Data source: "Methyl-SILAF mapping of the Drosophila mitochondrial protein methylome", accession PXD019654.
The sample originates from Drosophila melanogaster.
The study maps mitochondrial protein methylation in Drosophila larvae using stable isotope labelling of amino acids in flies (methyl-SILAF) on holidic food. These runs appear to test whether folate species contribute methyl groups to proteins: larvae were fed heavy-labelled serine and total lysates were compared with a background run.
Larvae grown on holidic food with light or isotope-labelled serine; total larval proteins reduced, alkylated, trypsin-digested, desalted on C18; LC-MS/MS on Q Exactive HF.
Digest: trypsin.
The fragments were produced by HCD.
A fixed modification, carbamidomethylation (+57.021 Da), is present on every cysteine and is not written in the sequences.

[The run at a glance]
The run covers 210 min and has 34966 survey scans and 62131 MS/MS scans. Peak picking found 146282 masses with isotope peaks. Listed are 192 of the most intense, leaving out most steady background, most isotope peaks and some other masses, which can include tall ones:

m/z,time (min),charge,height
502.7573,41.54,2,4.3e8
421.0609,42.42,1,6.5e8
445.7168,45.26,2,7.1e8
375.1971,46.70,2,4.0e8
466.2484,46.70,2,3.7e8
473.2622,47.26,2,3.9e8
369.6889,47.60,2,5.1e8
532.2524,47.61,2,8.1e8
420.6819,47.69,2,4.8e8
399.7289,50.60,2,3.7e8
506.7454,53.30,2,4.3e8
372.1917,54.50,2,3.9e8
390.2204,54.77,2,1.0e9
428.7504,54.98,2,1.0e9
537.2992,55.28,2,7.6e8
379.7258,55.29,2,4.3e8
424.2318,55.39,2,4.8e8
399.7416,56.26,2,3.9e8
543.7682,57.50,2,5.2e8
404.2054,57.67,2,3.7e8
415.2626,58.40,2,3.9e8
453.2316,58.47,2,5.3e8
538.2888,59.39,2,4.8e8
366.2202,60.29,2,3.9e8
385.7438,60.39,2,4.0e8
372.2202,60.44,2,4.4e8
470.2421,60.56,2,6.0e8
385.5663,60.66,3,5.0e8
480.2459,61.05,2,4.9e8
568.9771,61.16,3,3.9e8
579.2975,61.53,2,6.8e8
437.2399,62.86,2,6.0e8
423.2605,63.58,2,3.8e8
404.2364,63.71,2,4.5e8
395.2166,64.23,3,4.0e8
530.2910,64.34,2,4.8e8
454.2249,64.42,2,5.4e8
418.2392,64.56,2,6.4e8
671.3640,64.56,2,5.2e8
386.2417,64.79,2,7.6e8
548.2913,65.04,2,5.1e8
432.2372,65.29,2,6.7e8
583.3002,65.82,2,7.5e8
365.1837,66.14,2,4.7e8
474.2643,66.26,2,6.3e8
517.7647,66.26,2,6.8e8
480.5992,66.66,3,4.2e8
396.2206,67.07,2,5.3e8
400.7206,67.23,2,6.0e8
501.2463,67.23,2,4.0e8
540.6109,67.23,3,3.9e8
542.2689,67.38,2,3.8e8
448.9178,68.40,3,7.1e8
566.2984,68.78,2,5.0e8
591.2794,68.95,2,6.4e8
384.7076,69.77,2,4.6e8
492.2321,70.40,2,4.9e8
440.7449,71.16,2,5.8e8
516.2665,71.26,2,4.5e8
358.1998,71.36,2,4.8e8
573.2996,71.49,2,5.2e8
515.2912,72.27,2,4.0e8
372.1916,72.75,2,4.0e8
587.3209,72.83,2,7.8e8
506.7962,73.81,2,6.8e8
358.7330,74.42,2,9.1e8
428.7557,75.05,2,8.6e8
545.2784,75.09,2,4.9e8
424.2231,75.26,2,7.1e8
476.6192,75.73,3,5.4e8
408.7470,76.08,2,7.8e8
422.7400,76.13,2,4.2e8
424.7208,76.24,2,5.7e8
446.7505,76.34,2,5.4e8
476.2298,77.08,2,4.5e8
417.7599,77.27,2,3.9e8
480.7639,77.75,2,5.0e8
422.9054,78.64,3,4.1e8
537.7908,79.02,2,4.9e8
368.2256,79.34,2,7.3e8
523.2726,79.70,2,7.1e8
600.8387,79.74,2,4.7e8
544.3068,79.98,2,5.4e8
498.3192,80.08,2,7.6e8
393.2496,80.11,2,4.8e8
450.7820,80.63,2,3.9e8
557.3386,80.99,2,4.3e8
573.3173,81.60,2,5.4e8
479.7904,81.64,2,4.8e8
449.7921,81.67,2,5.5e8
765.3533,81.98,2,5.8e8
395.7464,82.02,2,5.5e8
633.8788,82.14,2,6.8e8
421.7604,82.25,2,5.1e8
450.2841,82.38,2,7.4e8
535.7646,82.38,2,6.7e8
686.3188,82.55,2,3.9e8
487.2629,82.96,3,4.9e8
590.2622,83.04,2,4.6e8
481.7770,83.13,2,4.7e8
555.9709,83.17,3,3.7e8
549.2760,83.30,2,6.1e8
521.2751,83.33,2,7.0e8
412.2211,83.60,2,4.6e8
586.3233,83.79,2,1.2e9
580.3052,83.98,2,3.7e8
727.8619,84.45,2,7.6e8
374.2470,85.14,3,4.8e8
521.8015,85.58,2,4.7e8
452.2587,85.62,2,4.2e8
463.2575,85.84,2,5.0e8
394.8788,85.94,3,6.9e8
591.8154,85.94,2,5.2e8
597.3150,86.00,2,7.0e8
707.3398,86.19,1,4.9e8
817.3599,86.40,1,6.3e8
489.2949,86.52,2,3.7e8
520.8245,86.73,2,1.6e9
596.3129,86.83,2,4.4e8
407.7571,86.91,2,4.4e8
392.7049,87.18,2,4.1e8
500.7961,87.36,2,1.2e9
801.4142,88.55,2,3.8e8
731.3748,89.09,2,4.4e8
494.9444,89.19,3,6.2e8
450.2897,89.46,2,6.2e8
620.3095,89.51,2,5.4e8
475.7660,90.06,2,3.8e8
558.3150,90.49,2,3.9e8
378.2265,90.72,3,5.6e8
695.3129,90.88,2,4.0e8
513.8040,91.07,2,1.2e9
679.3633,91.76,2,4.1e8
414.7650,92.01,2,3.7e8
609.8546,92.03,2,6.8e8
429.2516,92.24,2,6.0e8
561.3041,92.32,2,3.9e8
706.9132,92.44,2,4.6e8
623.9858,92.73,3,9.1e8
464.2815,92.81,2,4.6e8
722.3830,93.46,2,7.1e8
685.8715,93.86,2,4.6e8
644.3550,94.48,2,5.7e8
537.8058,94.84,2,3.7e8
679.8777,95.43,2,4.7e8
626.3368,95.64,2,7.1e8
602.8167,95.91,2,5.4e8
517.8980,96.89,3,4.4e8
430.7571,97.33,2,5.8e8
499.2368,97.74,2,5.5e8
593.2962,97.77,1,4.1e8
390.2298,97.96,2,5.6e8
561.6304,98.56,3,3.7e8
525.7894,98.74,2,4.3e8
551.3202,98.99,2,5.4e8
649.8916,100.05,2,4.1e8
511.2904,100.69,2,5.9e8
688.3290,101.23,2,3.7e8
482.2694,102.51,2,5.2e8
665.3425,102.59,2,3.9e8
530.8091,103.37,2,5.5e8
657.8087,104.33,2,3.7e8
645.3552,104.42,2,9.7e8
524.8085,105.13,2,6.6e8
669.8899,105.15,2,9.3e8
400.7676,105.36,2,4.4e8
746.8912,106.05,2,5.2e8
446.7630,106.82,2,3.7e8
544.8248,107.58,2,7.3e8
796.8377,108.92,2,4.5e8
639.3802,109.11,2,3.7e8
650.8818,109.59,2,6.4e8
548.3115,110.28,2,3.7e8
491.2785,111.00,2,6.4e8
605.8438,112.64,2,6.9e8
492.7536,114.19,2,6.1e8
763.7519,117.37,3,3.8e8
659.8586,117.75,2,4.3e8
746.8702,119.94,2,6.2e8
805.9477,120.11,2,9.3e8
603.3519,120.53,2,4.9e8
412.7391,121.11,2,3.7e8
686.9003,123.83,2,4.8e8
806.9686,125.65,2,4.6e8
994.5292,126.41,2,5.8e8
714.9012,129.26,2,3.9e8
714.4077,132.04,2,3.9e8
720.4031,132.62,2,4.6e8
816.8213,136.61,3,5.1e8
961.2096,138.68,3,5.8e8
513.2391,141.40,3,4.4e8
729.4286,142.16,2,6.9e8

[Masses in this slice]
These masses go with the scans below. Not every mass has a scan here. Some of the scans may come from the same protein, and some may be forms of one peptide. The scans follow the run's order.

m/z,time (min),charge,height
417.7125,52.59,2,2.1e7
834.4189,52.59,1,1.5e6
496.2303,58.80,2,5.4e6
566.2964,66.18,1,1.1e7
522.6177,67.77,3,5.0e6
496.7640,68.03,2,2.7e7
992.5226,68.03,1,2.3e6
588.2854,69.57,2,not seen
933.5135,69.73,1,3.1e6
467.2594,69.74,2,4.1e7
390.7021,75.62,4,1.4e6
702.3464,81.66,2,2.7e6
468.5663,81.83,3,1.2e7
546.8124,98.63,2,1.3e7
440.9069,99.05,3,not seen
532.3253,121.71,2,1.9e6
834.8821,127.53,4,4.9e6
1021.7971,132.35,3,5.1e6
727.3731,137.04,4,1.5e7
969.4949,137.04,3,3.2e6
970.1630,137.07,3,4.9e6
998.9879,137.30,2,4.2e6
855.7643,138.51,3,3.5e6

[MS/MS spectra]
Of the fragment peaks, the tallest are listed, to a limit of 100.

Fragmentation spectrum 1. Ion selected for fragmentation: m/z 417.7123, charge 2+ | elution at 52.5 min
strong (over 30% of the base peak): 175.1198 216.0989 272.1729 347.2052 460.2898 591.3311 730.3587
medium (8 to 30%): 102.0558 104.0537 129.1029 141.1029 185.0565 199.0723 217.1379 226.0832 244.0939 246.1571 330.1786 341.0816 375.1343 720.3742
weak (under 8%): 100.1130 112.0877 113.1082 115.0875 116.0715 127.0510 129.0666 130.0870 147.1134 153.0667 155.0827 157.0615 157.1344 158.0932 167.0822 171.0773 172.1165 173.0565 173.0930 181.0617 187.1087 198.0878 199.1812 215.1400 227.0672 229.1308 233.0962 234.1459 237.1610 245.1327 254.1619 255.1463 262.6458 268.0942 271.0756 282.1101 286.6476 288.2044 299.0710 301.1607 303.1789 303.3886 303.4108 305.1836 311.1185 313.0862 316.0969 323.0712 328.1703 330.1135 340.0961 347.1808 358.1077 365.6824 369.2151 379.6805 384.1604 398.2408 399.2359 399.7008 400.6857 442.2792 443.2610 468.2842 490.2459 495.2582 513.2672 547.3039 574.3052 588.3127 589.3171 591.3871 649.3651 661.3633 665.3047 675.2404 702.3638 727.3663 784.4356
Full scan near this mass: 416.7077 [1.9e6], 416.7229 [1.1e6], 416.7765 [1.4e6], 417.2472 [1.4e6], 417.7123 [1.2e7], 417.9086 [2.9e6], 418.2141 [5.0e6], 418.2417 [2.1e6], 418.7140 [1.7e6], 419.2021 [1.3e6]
Marked peaks:
591.3311 → y5
460.2898 → y4
347.2052 → y3
216.0989 → a2
175.1198 → y1
244.0939 → b2
226.0832 → b2-H2O
102.0558 → imm(E)
104.0537 → imm(M)
720.3742 → y6
246.1571 → y2
375.1343 → b3
330.1786 → y3-NH3
217.1379 → internal MI-CO
158.0932 → y1-NH3
229.1308 → y2-NH3
173.0930 → internal TA
358.1077 → b3-NH3
112.0877 → imm(R-NH3)
442.2792 → y4-H2O
215.1400 → internal IT
574.3052 → y5-NH3
245.1327 → internal MI
702.3638 → y6-H2O
227.0672 → b2-NH3
155.0827 → internal TA-H2O
443.2610 → y4-NH3
Hits:
1. NEMITAR (near certain)

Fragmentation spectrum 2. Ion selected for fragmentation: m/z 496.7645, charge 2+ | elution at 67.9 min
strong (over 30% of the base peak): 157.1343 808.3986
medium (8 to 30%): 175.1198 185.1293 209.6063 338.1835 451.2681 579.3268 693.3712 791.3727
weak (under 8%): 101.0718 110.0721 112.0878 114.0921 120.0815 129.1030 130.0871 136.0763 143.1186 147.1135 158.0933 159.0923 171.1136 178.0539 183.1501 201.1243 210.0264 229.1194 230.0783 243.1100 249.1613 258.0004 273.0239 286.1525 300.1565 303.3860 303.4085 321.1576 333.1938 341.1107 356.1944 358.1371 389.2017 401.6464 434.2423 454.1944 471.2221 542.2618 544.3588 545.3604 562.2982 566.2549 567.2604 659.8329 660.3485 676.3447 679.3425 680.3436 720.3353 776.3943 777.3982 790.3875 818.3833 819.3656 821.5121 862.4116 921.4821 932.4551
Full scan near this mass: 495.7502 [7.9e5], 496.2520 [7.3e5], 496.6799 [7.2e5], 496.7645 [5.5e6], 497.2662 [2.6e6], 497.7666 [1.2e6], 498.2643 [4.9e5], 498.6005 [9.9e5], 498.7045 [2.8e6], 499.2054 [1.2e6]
Marked peaks:
808.3986 → y6
157.1343 → a2
693.3712 → y5
175.1198 → y1
185.1293 → b2
451.2681 → y3
338.1835 → y2
579.3268 → y4
791.3727 → y6-NH3
358.1371 → internal DNQ
136.0763 → imm(Y)
471.2221 → internal IDNQ
229.1194 → internal ID
676.3447 → y5-NH3
321.1576 → y2-NH3
300.1565 → b3
790.3875 → y6-H2O
201.1243 → internal ID-CO
562.2982 → y4-NH3
230.0783 → internal DN
921.4821 → y7
243.1100 → internal NQ
101.0718 → imm(Q)
434.2423 → y3-NH3
158.0933 → y1-NH3
112.0878 → imm(R-NH3)
542.2618 → b5
356.1944 → internal NQL
Hits:
1. AIDNQLYR (near certain)

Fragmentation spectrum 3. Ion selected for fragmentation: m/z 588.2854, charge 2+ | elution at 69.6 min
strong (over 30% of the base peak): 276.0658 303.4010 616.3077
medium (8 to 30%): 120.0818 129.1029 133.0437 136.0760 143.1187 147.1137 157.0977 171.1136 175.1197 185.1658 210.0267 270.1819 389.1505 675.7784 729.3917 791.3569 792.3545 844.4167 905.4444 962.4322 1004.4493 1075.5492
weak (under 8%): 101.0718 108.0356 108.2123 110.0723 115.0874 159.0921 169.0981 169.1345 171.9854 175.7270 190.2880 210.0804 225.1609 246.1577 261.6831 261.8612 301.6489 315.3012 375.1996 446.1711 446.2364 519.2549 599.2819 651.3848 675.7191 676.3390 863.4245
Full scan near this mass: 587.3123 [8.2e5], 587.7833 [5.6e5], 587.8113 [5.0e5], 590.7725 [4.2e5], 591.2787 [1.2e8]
Marked peaks:
616.3077 → y5
729.3917 → y6
143.1187 → a2
133.0437 → imm(C(cam))
844.4167 → y7
175.1197 → y1
1004.4493 → y8
171.1136 → b2
389.1505 → internal ICD
519.2549 → y4
446.1711 → b4
599.2819 → y5-NH3
Hits:
1. GICDLPENTR isolated at M+1 (near certain)

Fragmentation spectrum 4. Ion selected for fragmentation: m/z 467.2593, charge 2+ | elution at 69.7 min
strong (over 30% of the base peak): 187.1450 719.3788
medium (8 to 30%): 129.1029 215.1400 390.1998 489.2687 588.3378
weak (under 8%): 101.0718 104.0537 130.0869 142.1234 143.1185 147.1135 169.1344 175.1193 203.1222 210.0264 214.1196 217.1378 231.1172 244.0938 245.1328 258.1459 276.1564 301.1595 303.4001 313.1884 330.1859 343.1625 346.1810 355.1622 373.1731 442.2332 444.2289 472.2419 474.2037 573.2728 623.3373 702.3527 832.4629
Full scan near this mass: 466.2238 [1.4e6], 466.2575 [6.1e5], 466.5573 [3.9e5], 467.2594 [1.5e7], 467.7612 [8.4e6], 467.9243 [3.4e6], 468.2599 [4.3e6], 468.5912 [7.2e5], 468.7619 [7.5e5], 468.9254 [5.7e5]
Marked peaks:
187.1450 → a2
719.3788 → y6
215.1400 → b2
588.3378 → y5
489.2687 → y4
390.1998 → y3
129.1029 → y1-H2O
231.1172 → internal MV
373.1731 → y3-NH3
203.1222 → internal MV-CO
104.0537 → imm(M)
276.1564 → y2
147.1135 → y1
244.0938 → internal NE
343.1625 → internal VNE
258.1459 → y2-H2O
472.2419 → y4-NH3
214.1196 → internal VN
832.4629 → y7
346.1810 → b3
217.1378 → internal LM-CO
330.1859 → internal MVV
130.0869 → y1-NH3
444.2289 → internal MVVN
702.3527 → y6-NH3
313.1884 → internal VVN
245.1328 → internal LM
442.2332 → internal VVNE
Hits:
1. TLMVVNEK (near certain)

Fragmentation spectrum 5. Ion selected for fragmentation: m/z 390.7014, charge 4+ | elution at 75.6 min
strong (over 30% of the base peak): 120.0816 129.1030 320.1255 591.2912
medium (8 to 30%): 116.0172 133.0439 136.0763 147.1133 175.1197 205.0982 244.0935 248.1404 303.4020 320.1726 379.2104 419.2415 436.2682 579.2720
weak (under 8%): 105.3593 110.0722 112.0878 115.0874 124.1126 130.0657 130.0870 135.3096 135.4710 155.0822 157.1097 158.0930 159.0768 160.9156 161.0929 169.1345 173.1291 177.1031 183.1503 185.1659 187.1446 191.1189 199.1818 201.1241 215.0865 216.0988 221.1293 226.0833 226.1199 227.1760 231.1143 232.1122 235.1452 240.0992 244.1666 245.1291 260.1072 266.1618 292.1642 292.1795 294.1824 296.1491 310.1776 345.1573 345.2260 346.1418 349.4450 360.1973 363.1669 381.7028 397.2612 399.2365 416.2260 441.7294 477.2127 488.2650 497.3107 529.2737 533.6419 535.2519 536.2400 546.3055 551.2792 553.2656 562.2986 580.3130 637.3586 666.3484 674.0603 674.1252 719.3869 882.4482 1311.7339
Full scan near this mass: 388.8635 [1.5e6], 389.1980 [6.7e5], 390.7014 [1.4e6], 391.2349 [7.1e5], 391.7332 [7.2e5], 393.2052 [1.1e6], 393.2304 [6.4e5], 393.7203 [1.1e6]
Marked peaks:
120.0816 → imm(F)
320.1255 → internal DGF
591.2912 → y5
320.1726 → b2
136.0763 → imm(Y)
419.2415 → b3
133.0439 → imm(C(cam))
379.2104 → y3
175.1197 → y1
579.2720 → b4
882.4482 → y7
292.1795 → a2
719.3869 → y6
112.0878 → imm(R-NH3)
551.2792 → a4
441.7294 → y7^2
296.1491 → y5^2
477.2127 → y4-NH3
360.1973 → y6^2
158.0930 → y1-NH3
157.1097 → y1-H2O
Hits:
1. RYVCVYKPDGFR (near certain)

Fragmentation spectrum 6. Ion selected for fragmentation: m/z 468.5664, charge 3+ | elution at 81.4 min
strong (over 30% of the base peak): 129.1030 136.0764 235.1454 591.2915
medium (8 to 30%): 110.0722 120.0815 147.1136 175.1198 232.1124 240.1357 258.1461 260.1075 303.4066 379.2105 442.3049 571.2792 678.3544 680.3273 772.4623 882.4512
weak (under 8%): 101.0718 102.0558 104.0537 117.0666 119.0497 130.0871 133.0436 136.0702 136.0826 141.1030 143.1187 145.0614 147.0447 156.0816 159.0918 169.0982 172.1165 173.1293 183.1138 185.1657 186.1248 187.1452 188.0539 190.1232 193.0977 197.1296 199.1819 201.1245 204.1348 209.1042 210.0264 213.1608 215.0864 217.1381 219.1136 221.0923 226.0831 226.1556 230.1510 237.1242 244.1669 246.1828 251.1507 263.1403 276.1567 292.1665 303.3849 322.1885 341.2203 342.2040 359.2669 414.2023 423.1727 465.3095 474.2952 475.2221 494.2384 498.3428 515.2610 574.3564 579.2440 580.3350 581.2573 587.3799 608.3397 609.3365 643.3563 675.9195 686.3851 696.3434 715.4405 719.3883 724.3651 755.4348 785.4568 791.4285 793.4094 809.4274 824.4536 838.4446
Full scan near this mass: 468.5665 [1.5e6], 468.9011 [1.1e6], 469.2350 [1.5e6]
Compared with scan 5, this peptide measures about 156.10 Da lighter. Recurring here: that scan's y1, y3, y5, y6 and y7. Shifted by that mass: scan 5's b3 to 263.1403 (b2 here), b4 to 423.1727 (b3 here).
Marked peaks:
136.0764 → imm(Y)
591.2915 → y5
235.1454 → a2
882.4512 → y7
379.2105 → y3
120.0815 → imm(F)
175.1198 → y1
571.2792 → y9^2
719.3883 → y6
494.2384 → y4
133.0436 → imm(C(cam))
423.1727 → b3
263.1403 → b2
322.1885 → y2
Hits:
1. YVCVYKPDGFR (near certain)

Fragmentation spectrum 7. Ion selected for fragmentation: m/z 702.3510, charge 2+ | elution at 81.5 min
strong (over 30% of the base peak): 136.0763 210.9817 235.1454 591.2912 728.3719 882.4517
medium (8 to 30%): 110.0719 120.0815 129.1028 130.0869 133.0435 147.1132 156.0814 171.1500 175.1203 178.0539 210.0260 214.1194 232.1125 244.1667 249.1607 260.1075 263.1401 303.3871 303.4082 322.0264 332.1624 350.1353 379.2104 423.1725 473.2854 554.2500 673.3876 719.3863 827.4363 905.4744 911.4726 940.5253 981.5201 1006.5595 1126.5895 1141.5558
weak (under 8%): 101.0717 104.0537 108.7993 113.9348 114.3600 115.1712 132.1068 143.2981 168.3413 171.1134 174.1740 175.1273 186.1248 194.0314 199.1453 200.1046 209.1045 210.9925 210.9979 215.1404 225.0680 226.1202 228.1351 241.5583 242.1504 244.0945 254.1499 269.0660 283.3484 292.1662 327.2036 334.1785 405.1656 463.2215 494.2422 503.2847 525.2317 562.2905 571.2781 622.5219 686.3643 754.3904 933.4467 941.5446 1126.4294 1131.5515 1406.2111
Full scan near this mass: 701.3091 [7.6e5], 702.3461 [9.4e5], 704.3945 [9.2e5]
Same neutral mass as scan 6, at another charge and at about the same time. The peaks in common include that scan's b3, y1, y3, y4, y5, y6, y7 and y9^2.
Marked peaks:
235.1454 → a2
882.4517 → y7
591.2912 → y5
136.0763 → imm(Y)
423.1725 → b3
379.2104 → y3
1141.5558 → y9
175.1203 → y1
719.3863 → y6
981.5201 → y8
133.0435 → imm(C(cam))
263.1401 → b2
120.0815 → imm(F)
571.2781 → y9^2
405.1656 → b3-H2O
494.2422 → y4
Hits:
1. YVCVYKPDGFR (very likely)

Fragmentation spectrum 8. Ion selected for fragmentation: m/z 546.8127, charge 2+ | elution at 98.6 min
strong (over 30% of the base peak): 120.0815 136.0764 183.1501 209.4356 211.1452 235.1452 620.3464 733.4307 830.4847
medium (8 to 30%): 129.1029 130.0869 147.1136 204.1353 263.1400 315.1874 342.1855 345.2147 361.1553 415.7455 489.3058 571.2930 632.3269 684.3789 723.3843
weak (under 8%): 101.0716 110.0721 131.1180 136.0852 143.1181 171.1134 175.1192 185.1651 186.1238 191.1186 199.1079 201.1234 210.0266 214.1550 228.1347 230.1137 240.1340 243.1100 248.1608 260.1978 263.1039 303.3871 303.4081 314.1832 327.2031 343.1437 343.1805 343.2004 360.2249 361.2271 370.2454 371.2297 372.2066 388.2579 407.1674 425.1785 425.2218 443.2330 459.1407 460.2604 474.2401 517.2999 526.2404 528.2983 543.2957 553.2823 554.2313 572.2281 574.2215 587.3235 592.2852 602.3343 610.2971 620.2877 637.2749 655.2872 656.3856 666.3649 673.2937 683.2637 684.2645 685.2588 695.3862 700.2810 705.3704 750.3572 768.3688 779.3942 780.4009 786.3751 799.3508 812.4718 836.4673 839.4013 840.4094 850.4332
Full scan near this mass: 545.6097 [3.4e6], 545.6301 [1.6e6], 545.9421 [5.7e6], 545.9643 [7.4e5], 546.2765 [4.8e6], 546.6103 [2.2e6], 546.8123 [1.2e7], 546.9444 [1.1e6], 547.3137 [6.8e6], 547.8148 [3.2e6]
Marked peaks:
136.0764 → imm(Y)
235.1452 → a2
830.4847 → y7
620.3464 → y5
183.1501 → internal PL-CO
733.4307 → y6
211.1452 → internal PL
415.7455 → y7^2
489.3058 → y4
571.2930 → internal PLMTQ
147.1136 → y1
129.1029 → y1-H2O
263.1400 → b2
684.3789 → internal PLMTQI
361.1553 → internal MTQ
342.1855 → b3-H2O
130.0869 → y1-NH3
260.1978 → y2
474.2401 → internal LMTQ
230.1137 → internal TQ
101.0716 → imm(Q)
343.1437 → internal MTQ-H2O
602.3343 → y5-H2O
705.3704 → b6
370.2454 → y3-H2O
443.2330 → internal PLMT
388.2579 → y3
812.4718 → y7-H2O
371.2297 → y3-NH3
343.2004 → internal TQI
Hits:
1. VYPLMTQIK (near certain)

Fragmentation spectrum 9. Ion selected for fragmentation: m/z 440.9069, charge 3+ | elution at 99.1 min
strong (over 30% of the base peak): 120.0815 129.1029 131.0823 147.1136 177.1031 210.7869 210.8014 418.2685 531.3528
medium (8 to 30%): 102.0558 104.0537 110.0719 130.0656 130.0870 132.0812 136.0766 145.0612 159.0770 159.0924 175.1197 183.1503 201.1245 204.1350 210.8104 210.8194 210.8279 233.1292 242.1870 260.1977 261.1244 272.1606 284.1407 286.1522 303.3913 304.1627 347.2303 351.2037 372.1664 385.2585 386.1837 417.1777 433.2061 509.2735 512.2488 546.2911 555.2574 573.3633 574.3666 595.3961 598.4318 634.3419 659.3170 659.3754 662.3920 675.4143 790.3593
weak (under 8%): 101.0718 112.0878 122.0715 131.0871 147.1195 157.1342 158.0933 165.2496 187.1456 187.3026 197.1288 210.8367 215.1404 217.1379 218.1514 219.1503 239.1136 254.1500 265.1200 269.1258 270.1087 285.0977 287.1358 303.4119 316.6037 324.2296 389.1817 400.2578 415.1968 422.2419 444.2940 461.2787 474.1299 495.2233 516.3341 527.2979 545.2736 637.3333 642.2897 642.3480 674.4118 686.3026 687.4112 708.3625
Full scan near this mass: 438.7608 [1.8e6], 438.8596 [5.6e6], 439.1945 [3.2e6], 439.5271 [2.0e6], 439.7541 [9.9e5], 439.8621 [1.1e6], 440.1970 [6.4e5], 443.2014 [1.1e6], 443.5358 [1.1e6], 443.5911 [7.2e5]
Marked peaks:
120.0815 → imm(F)
129.1029 → y1-H2O
418.2685 → y4
147.1136 → y1
531.3528 → y5
104.0537 → imm(M)
662.3920 → y6
130.0870 → y1-NH3
659.3170 → b6
347.2303 → y3
260.1977 → y2
201.1245 → y4-NH3^2
242.1870 → y2-H2O
790.3593 → b7
272.1606 → internal LAS
417.1777 → internal PDGF
512.2488 → b5
254.1500 → internal LAS-H2O
400.2578 → y4-H2O
495.2233 → b5-NH3
642.2897 → b6-NH3
270.1087 → internal PDG
Hits:
1. NKPDGFMLASLK (near certain)

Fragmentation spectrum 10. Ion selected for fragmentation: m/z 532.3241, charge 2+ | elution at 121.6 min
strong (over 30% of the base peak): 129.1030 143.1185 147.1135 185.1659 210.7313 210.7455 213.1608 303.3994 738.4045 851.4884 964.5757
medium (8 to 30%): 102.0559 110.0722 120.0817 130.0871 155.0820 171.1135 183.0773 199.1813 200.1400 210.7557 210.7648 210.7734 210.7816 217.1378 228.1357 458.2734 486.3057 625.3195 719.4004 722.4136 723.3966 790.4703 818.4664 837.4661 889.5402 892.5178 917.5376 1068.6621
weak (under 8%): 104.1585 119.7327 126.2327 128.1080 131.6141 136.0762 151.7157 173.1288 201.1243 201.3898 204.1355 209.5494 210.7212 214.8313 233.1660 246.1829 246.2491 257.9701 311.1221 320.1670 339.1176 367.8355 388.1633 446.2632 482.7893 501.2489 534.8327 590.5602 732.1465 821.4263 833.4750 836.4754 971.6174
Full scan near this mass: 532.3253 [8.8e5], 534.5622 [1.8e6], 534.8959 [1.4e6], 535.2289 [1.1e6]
Marked peaks: no ion series assigned
Hits: unknown

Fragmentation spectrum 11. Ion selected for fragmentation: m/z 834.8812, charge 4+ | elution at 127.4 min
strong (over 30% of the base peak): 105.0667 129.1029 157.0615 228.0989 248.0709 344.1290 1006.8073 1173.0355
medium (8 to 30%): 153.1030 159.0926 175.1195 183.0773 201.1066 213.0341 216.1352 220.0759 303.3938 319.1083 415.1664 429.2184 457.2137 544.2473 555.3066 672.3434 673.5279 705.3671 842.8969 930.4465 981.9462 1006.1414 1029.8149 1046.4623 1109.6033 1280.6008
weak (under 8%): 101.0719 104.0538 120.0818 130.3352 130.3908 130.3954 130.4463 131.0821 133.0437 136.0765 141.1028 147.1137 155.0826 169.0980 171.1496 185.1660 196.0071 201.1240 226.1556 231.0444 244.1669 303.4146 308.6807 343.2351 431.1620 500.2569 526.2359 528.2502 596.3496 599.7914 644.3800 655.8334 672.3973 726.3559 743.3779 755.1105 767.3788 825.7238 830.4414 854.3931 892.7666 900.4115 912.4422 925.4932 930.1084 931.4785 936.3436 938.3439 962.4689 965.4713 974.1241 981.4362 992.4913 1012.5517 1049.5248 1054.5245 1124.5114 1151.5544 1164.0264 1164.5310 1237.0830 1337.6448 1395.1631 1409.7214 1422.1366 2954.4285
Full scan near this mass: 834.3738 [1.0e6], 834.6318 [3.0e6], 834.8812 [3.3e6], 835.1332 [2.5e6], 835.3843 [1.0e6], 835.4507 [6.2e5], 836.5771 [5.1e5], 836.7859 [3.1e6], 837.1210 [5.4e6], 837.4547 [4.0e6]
Marked peaks:
1173.0355 → y20^2
248.0709 → b2
344.1290 → internal PMD
319.1083 → b3
175.1195 → y1
842.8969 → y14^2
672.3434 → internal PMDISK
429.2184 → y3-NH3
457.2137 → internal PMDI
544.2473 → b10^2
1006.1414 → y26^3
220.0759 → a2
415.1664 → internal APMD
705.3671 → y12^2
981.9462 → y16^2
930.4465 → y24^3 iso1
1280.6008 → y22^2
1029.8149 → y27^3
1046.4623 → y17^2
900.4115 → y15^2
1164.5310 → y20-NH3^2
1124.5114 → y19^2
136.0765 → imm(Y)
655.8334 → y11^2
1237.0830 → y21^2
120.0818 → imm(F)
1409.7214 → y12
104.0538 → imm(M)
133.0437 → imm(C(cam))
930.1084 → y24^3
962.4689 → y8-NH3
1164.0264 → y20-H2O^2
308.6807 → y5^2
Hits:
1. SCAPMDISKPGVEYDCDVLSMSFEGIRDR isolated at M+2 (near certain)

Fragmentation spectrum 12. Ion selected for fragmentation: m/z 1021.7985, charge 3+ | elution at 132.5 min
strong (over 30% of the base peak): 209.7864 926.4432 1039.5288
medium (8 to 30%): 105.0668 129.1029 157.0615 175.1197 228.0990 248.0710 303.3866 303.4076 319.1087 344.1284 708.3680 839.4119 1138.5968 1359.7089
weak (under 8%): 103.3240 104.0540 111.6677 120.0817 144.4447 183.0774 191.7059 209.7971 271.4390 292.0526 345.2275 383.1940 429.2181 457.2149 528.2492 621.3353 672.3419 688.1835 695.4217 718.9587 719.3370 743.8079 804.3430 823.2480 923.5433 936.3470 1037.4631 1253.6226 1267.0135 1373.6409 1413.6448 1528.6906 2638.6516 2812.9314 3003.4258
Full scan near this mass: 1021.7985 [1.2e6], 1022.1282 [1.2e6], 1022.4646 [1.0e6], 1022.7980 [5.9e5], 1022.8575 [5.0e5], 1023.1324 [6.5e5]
Marked peaks:
926.4432 → y8
1039.5288 → y9
708.3680 → y6
344.1284 → internal PMD
248.0710 → b2
319.1087 → b3
175.1197 → y1
839.4119 → y7
1138.5968 → y10
457.2149 → internal PMDI
1253.6226 → y11
621.3353 → y5
1413.6448 → y12
672.3419 → internal PMDISK
1037.4631 → y18^2
1528.6906 → y13
120.0817 → imm(F)
383.1940 → internal PGVE
345.2275 → y3
104.0540 → imm(M)
Hits:
1. SCAPMDISKPGVEYDCDVLSMSFEGIR (near certain)

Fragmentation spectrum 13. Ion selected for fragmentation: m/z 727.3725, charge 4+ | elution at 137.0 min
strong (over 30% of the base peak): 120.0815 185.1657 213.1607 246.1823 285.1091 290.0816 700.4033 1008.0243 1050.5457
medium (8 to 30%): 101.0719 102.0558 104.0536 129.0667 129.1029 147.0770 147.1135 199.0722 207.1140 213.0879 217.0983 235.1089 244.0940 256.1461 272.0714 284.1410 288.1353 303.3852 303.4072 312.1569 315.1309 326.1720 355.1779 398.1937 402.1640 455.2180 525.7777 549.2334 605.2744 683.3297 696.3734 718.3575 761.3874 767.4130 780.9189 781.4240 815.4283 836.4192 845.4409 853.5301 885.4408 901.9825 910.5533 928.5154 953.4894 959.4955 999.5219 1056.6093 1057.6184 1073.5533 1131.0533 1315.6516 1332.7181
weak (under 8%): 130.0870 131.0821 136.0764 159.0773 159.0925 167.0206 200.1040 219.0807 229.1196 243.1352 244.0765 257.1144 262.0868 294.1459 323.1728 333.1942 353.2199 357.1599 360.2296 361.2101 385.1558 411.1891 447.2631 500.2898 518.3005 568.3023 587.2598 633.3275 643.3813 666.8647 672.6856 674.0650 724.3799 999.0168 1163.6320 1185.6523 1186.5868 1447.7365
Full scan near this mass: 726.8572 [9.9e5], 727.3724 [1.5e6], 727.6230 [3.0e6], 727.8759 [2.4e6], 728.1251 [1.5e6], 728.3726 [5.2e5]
Marked peaks:
185.1657 → a2
120.0815 → imm(F)
1008.0243 → y18^2
700.4033 → y7
213.1607 → b2
246.1823 → y2
213.0879 → internal PD
129.1029 → y1-H2O
104.0536 → imm(M)
147.1135 → y1
761.3874 → b7
315.1309 → internal AQD
235.1089 → internal FS
402.1640 → internal SAQD
244.0940 → internal QD
455.2180 → internal PDLE
217.0983 → internal FS-H2O
901.9825 → y16^2
928.5154 → y9
683.3297 → internal PDLELD
815.4283 → y8
207.1140 → internal FS-CO
326.1720 → internal PDL
781.4240 → y14^2 iso1
102.0558 → imm(E)
1073.5533 → y19^2
1332.7181 → y12
1131.0533 → y20^2
780.9189 → y14^2
845.4409 → y15^2
1056.6093 → y10
999.5219 → y18-NH3^2
959.4955 → y17^2
101.0719 → imm(Q)
724.3799 → y13^2
666.8647 → y12^2
1447.7365 → y13
200.1040 → internal AQ
159.0773 → internal SA
361.2101 → y3
130.0870 → y1-NH3
1186.5868 → y21-NH3^2
360.2296 → b3
447.2631 → b4
999.0168 → y18-H2O^2
1185.6523 → y11
243.1352 → internal LE
643.3813 → y6
518.3005 → b5
229.1196 → internal DL
131.0821 → internal SA-CO
500.2898 → b5-H2O
568.3023 → internal PDLEL
Hits:
1. LVFSAQDMPDLELDFEKLDGPGKDVK (near certain)
Likely interfering peptide: ECIPWASYIWK [z=2] - b2 290.0816, y2 333.1942, y5 696.3734, y6 767.4130, y7 953.4894, y8 1050.5457, y9 1163.6320

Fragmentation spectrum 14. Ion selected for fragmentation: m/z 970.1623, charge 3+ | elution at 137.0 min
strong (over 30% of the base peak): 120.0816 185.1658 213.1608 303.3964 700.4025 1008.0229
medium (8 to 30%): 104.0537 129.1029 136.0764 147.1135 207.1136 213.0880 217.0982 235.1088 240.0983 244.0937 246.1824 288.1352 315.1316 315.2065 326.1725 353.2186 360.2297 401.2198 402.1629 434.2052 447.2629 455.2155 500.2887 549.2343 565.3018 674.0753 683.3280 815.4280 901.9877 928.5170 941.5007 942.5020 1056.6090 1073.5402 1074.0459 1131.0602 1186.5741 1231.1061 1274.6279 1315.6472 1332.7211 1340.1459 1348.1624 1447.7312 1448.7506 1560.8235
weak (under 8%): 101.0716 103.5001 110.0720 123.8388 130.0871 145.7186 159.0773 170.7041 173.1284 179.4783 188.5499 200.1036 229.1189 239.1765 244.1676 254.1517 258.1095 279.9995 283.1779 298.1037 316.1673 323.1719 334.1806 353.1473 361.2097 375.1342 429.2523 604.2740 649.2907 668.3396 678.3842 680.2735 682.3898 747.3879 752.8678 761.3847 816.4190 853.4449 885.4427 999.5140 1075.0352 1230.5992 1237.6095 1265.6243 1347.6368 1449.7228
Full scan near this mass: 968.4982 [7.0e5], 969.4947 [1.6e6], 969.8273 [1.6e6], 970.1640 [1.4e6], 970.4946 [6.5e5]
Marked peaks:
185.1658 → a2
700.4025 → y7
213.1608 → b2
120.0816 → imm(F)
1008.0229 → y18^2
235.1088 → internal FS
129.1029 → y1-H2O
246.1824 → y2
455.2155 → internal PDLE
213.0880 → internal PD
360.2297 → b3
244.0937 → internal QD
207.1136 → internal FS-CO
315.1316 → internal AQD
1074.0459 → y19^2 iso1
217.0982 → internal FS-H2O
1332.7211 → y12
402.1629 → internal SAQD
1056.6090 → y10
928.5170 → y9
147.1135 → y1
815.4280 → y8
326.1725 → internal PDL
1131.0602 → y20^2
1231.1061 → y22^2 iso1
1073.5402 → y19^2
901.9877 → y16^2
1560.8235 → y14
500.2887 → b5-H2O
434.2052 → internal FSAQ
1186.5741 → y21-NH3^2
683.3280 → internal PDLELD
104.0537 → imm(M)
447.2629 → b4
200.1036 → internal AQ
229.1189 → internal DL
101.0716 → imm(Q)
429.2523 → b4-H2O
375.1342 → internal QDM
130.0871 → y1-NH3
1230.5992 → y22^2
283.1779 → internal PGK
999.5140 → y18-NH3^2
761.3847 → b7
361.2097 → y3
682.3898 → y7-H2O
159.0773 → internal SA
Hits:
1. LVFSAQDMPDLELDFEKLDGPGKDVK isolated at M+2 (near certain)

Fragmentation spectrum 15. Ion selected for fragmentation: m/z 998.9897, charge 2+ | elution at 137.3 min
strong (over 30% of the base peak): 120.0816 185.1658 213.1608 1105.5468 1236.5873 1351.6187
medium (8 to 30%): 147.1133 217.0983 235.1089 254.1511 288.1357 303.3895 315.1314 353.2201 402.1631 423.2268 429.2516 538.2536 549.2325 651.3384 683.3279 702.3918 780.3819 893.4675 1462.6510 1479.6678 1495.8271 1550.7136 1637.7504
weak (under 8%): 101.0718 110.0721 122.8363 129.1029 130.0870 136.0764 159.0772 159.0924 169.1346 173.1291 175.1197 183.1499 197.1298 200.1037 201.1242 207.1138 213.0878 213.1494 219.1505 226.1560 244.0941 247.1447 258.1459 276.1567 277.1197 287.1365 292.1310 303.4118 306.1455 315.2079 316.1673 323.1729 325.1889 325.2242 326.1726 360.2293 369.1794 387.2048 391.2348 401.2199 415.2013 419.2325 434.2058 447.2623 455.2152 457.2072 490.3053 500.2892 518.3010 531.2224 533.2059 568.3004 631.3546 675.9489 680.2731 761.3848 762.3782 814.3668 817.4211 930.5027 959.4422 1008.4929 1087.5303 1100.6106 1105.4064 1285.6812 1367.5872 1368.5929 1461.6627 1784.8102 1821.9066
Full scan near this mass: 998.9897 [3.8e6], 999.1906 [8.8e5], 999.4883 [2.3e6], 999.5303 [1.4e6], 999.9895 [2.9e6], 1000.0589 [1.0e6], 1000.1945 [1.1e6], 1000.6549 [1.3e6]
Against scan 13, this peptide measures about 909.50 Da lighter. Recurring here: that scan's b2, b3, b4, b5, b7 and y1. Shifted by that mass: that scan's y11 to 276.1567 (y2 here), y12 to 423.2268 (y3 here), y13 to 538.2536 (y4 here).
Marked peaks:
1105.5468 → y9
213.1608 → b2
185.1658 → a2
120.0816 → imm(F)
1236.5873 → y10
1351.6187 → y11
651.3384 → y5
288.1357 → internal FSA-H2O
1462.6510 → y12-NH3
538.2536 → y4
780.3819 → y6
893.4675 → y7
683.3279 → internal PDLELD
235.1089 → internal FS
217.0983 → internal FS-H2O
423.2268 → y3
1637.7504 → y14
315.1314 → internal AQD
1550.7136 → y13
1479.6678 → y12
147.1133 → y1
429.2516 → b4-H2O
402.1631 → internal SAQD
244.0941 → internal QD
455.2152 → internal PDLE
360.2293 → b3
761.3848 → b7
101.0718 → imm(Q)
129.1029 → y1-H2O
434.2058 → internal FSAQ
276.1567 → y2
1008.4929 → y8
207.1138 → internal FS-CO
447.2623 → b4
200.1037 → internal AQ
500.2892 → b5-H2O
568.3004 → internal PDLEL
213.0878 → internal PD
306.1455 → internal FSA
1784.8102 → y15
258.1459 → y2-H2O
490.3053 → a5
518.3010 → b5
247.1447 → internal VF
287.1365 → internal SAQ
762.3782 → y6-H2O
159.0772 → internal SA
1461.6627 → y12-H2O
130.0870 → y1-NH3
326.1726 → internal PDL
1087.5303 → y9-H2O
277.1197 → internal FE
219.1505 → internal VF-CO
Hits:
1. LVFSAQDMPDLELDFEK (near certain)

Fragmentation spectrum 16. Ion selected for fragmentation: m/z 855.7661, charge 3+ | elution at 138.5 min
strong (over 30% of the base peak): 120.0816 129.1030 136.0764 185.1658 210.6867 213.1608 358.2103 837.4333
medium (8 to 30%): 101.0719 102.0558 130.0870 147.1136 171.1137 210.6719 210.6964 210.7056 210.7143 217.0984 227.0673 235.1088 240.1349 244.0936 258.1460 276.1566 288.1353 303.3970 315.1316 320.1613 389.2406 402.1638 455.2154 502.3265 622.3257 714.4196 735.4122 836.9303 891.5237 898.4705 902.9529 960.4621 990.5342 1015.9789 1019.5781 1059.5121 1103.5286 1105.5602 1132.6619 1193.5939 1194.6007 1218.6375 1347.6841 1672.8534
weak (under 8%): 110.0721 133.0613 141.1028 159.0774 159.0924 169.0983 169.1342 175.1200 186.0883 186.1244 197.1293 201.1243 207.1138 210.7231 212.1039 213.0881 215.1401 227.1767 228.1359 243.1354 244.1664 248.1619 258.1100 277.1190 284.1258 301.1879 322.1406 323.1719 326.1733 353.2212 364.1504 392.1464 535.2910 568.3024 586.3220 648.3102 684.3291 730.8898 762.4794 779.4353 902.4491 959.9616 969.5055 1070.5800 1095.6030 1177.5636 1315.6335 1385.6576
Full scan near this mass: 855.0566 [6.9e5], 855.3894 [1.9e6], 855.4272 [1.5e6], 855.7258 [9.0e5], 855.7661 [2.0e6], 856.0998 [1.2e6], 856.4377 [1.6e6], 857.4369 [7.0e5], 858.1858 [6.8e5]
Marked peaks:
120.0816 → imm(F)
185.1658 → a2
213.1608 → b2
129.1030 → y1-H2O
837.4333 → y15^2 iso1
358.2103 → y4
836.9303 → y15^2
147.1136 → y1
1672.8534 → y15
1105.5602 → y10
1218.6375 → y11
990.5342 → y9
315.1316 → internal AQD
130.0870 → y1-NH3
714.4196 → y7
102.0558 → imm(E)
1347.6841 → y12
455.2154 → internal PDLE
101.0719 → imm(Q)
402.1638 → internal SAQD
960.4621 → y17^2 iso1
902.9529 → y16^2 iso1
1059.5121 → y19^2
326.1733 → internal PDL
392.1464 → internal DFE
586.3220 → y6
959.9616 → y17^2
902.4491 → y16^2
730.8898 → y13^2
212.1039 → internal GPG
301.1879 → y3
568.3024 → internal PDLEL
186.1244 → y2-H2O
Hits:
1. LVFSAQDMPDLELDFEKLDGPGK isolated at M+1 (near certain)

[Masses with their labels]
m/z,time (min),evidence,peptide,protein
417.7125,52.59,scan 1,NEMITAR,Marc
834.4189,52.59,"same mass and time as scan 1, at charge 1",NEMITAR,Marc
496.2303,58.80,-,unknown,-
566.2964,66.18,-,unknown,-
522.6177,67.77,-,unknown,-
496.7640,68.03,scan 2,AIDNQLYR,Muc26B
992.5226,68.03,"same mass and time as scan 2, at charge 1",AIDNQLYR,Muc26B
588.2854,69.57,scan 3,GICDLPENTR isolated at M+1,Muc26B
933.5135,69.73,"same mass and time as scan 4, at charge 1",TLMVVNEK,Marc
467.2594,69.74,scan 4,TLMVVNEK,Marc
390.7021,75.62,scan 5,RYVCVYKPDGFR,Muc26B
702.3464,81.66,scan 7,YVCVYKPDGFR,Muc26B
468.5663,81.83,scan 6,YVCVYKPDGFR,Muc26B
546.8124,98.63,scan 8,VYPLMTQIK,Marc
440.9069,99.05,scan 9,NKPDGFMLASLK,Muc26B
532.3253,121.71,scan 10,unknown,-
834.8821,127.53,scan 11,SCAPMDISKPGVEYDCDVLSMSFEGIRDR isolated at M+2,Marc
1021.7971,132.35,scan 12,SCAPMDISKPGVEYDCDVLSMSFEGIR,Marc
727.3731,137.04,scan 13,LVFSAQDMPDLELDFEKLDGPGKDVK,Marc
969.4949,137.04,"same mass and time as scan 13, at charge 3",LVFSAQDMPDLELDFEKLDGPGKDVK,Marc
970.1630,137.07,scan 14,LVFSAQDMPDLELDFEKLDGPGKDVK isolated at M+2,Marc
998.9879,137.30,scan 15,LVFSAQDMPDLELDFEK,Marc
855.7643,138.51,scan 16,LVFSAQDMPDLELDFEKLDGPGK isolated at M+1,Marc

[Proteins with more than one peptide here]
- Scans 1, 4, 8, 11, 12, 13, 14, 15 and 16: 8 peptides of FI02892p (Marc, A1Z803). These scans cover residues 63-115 and 124-149 of its 340 residues.
- Scans 2, 3, 5, 6, 7 and 9: 5 peptides of Mucin 26B (Muc26B, Q9VMG7). These scans cover residues 32-51, 417-428 and 456-465 of its 471 residues.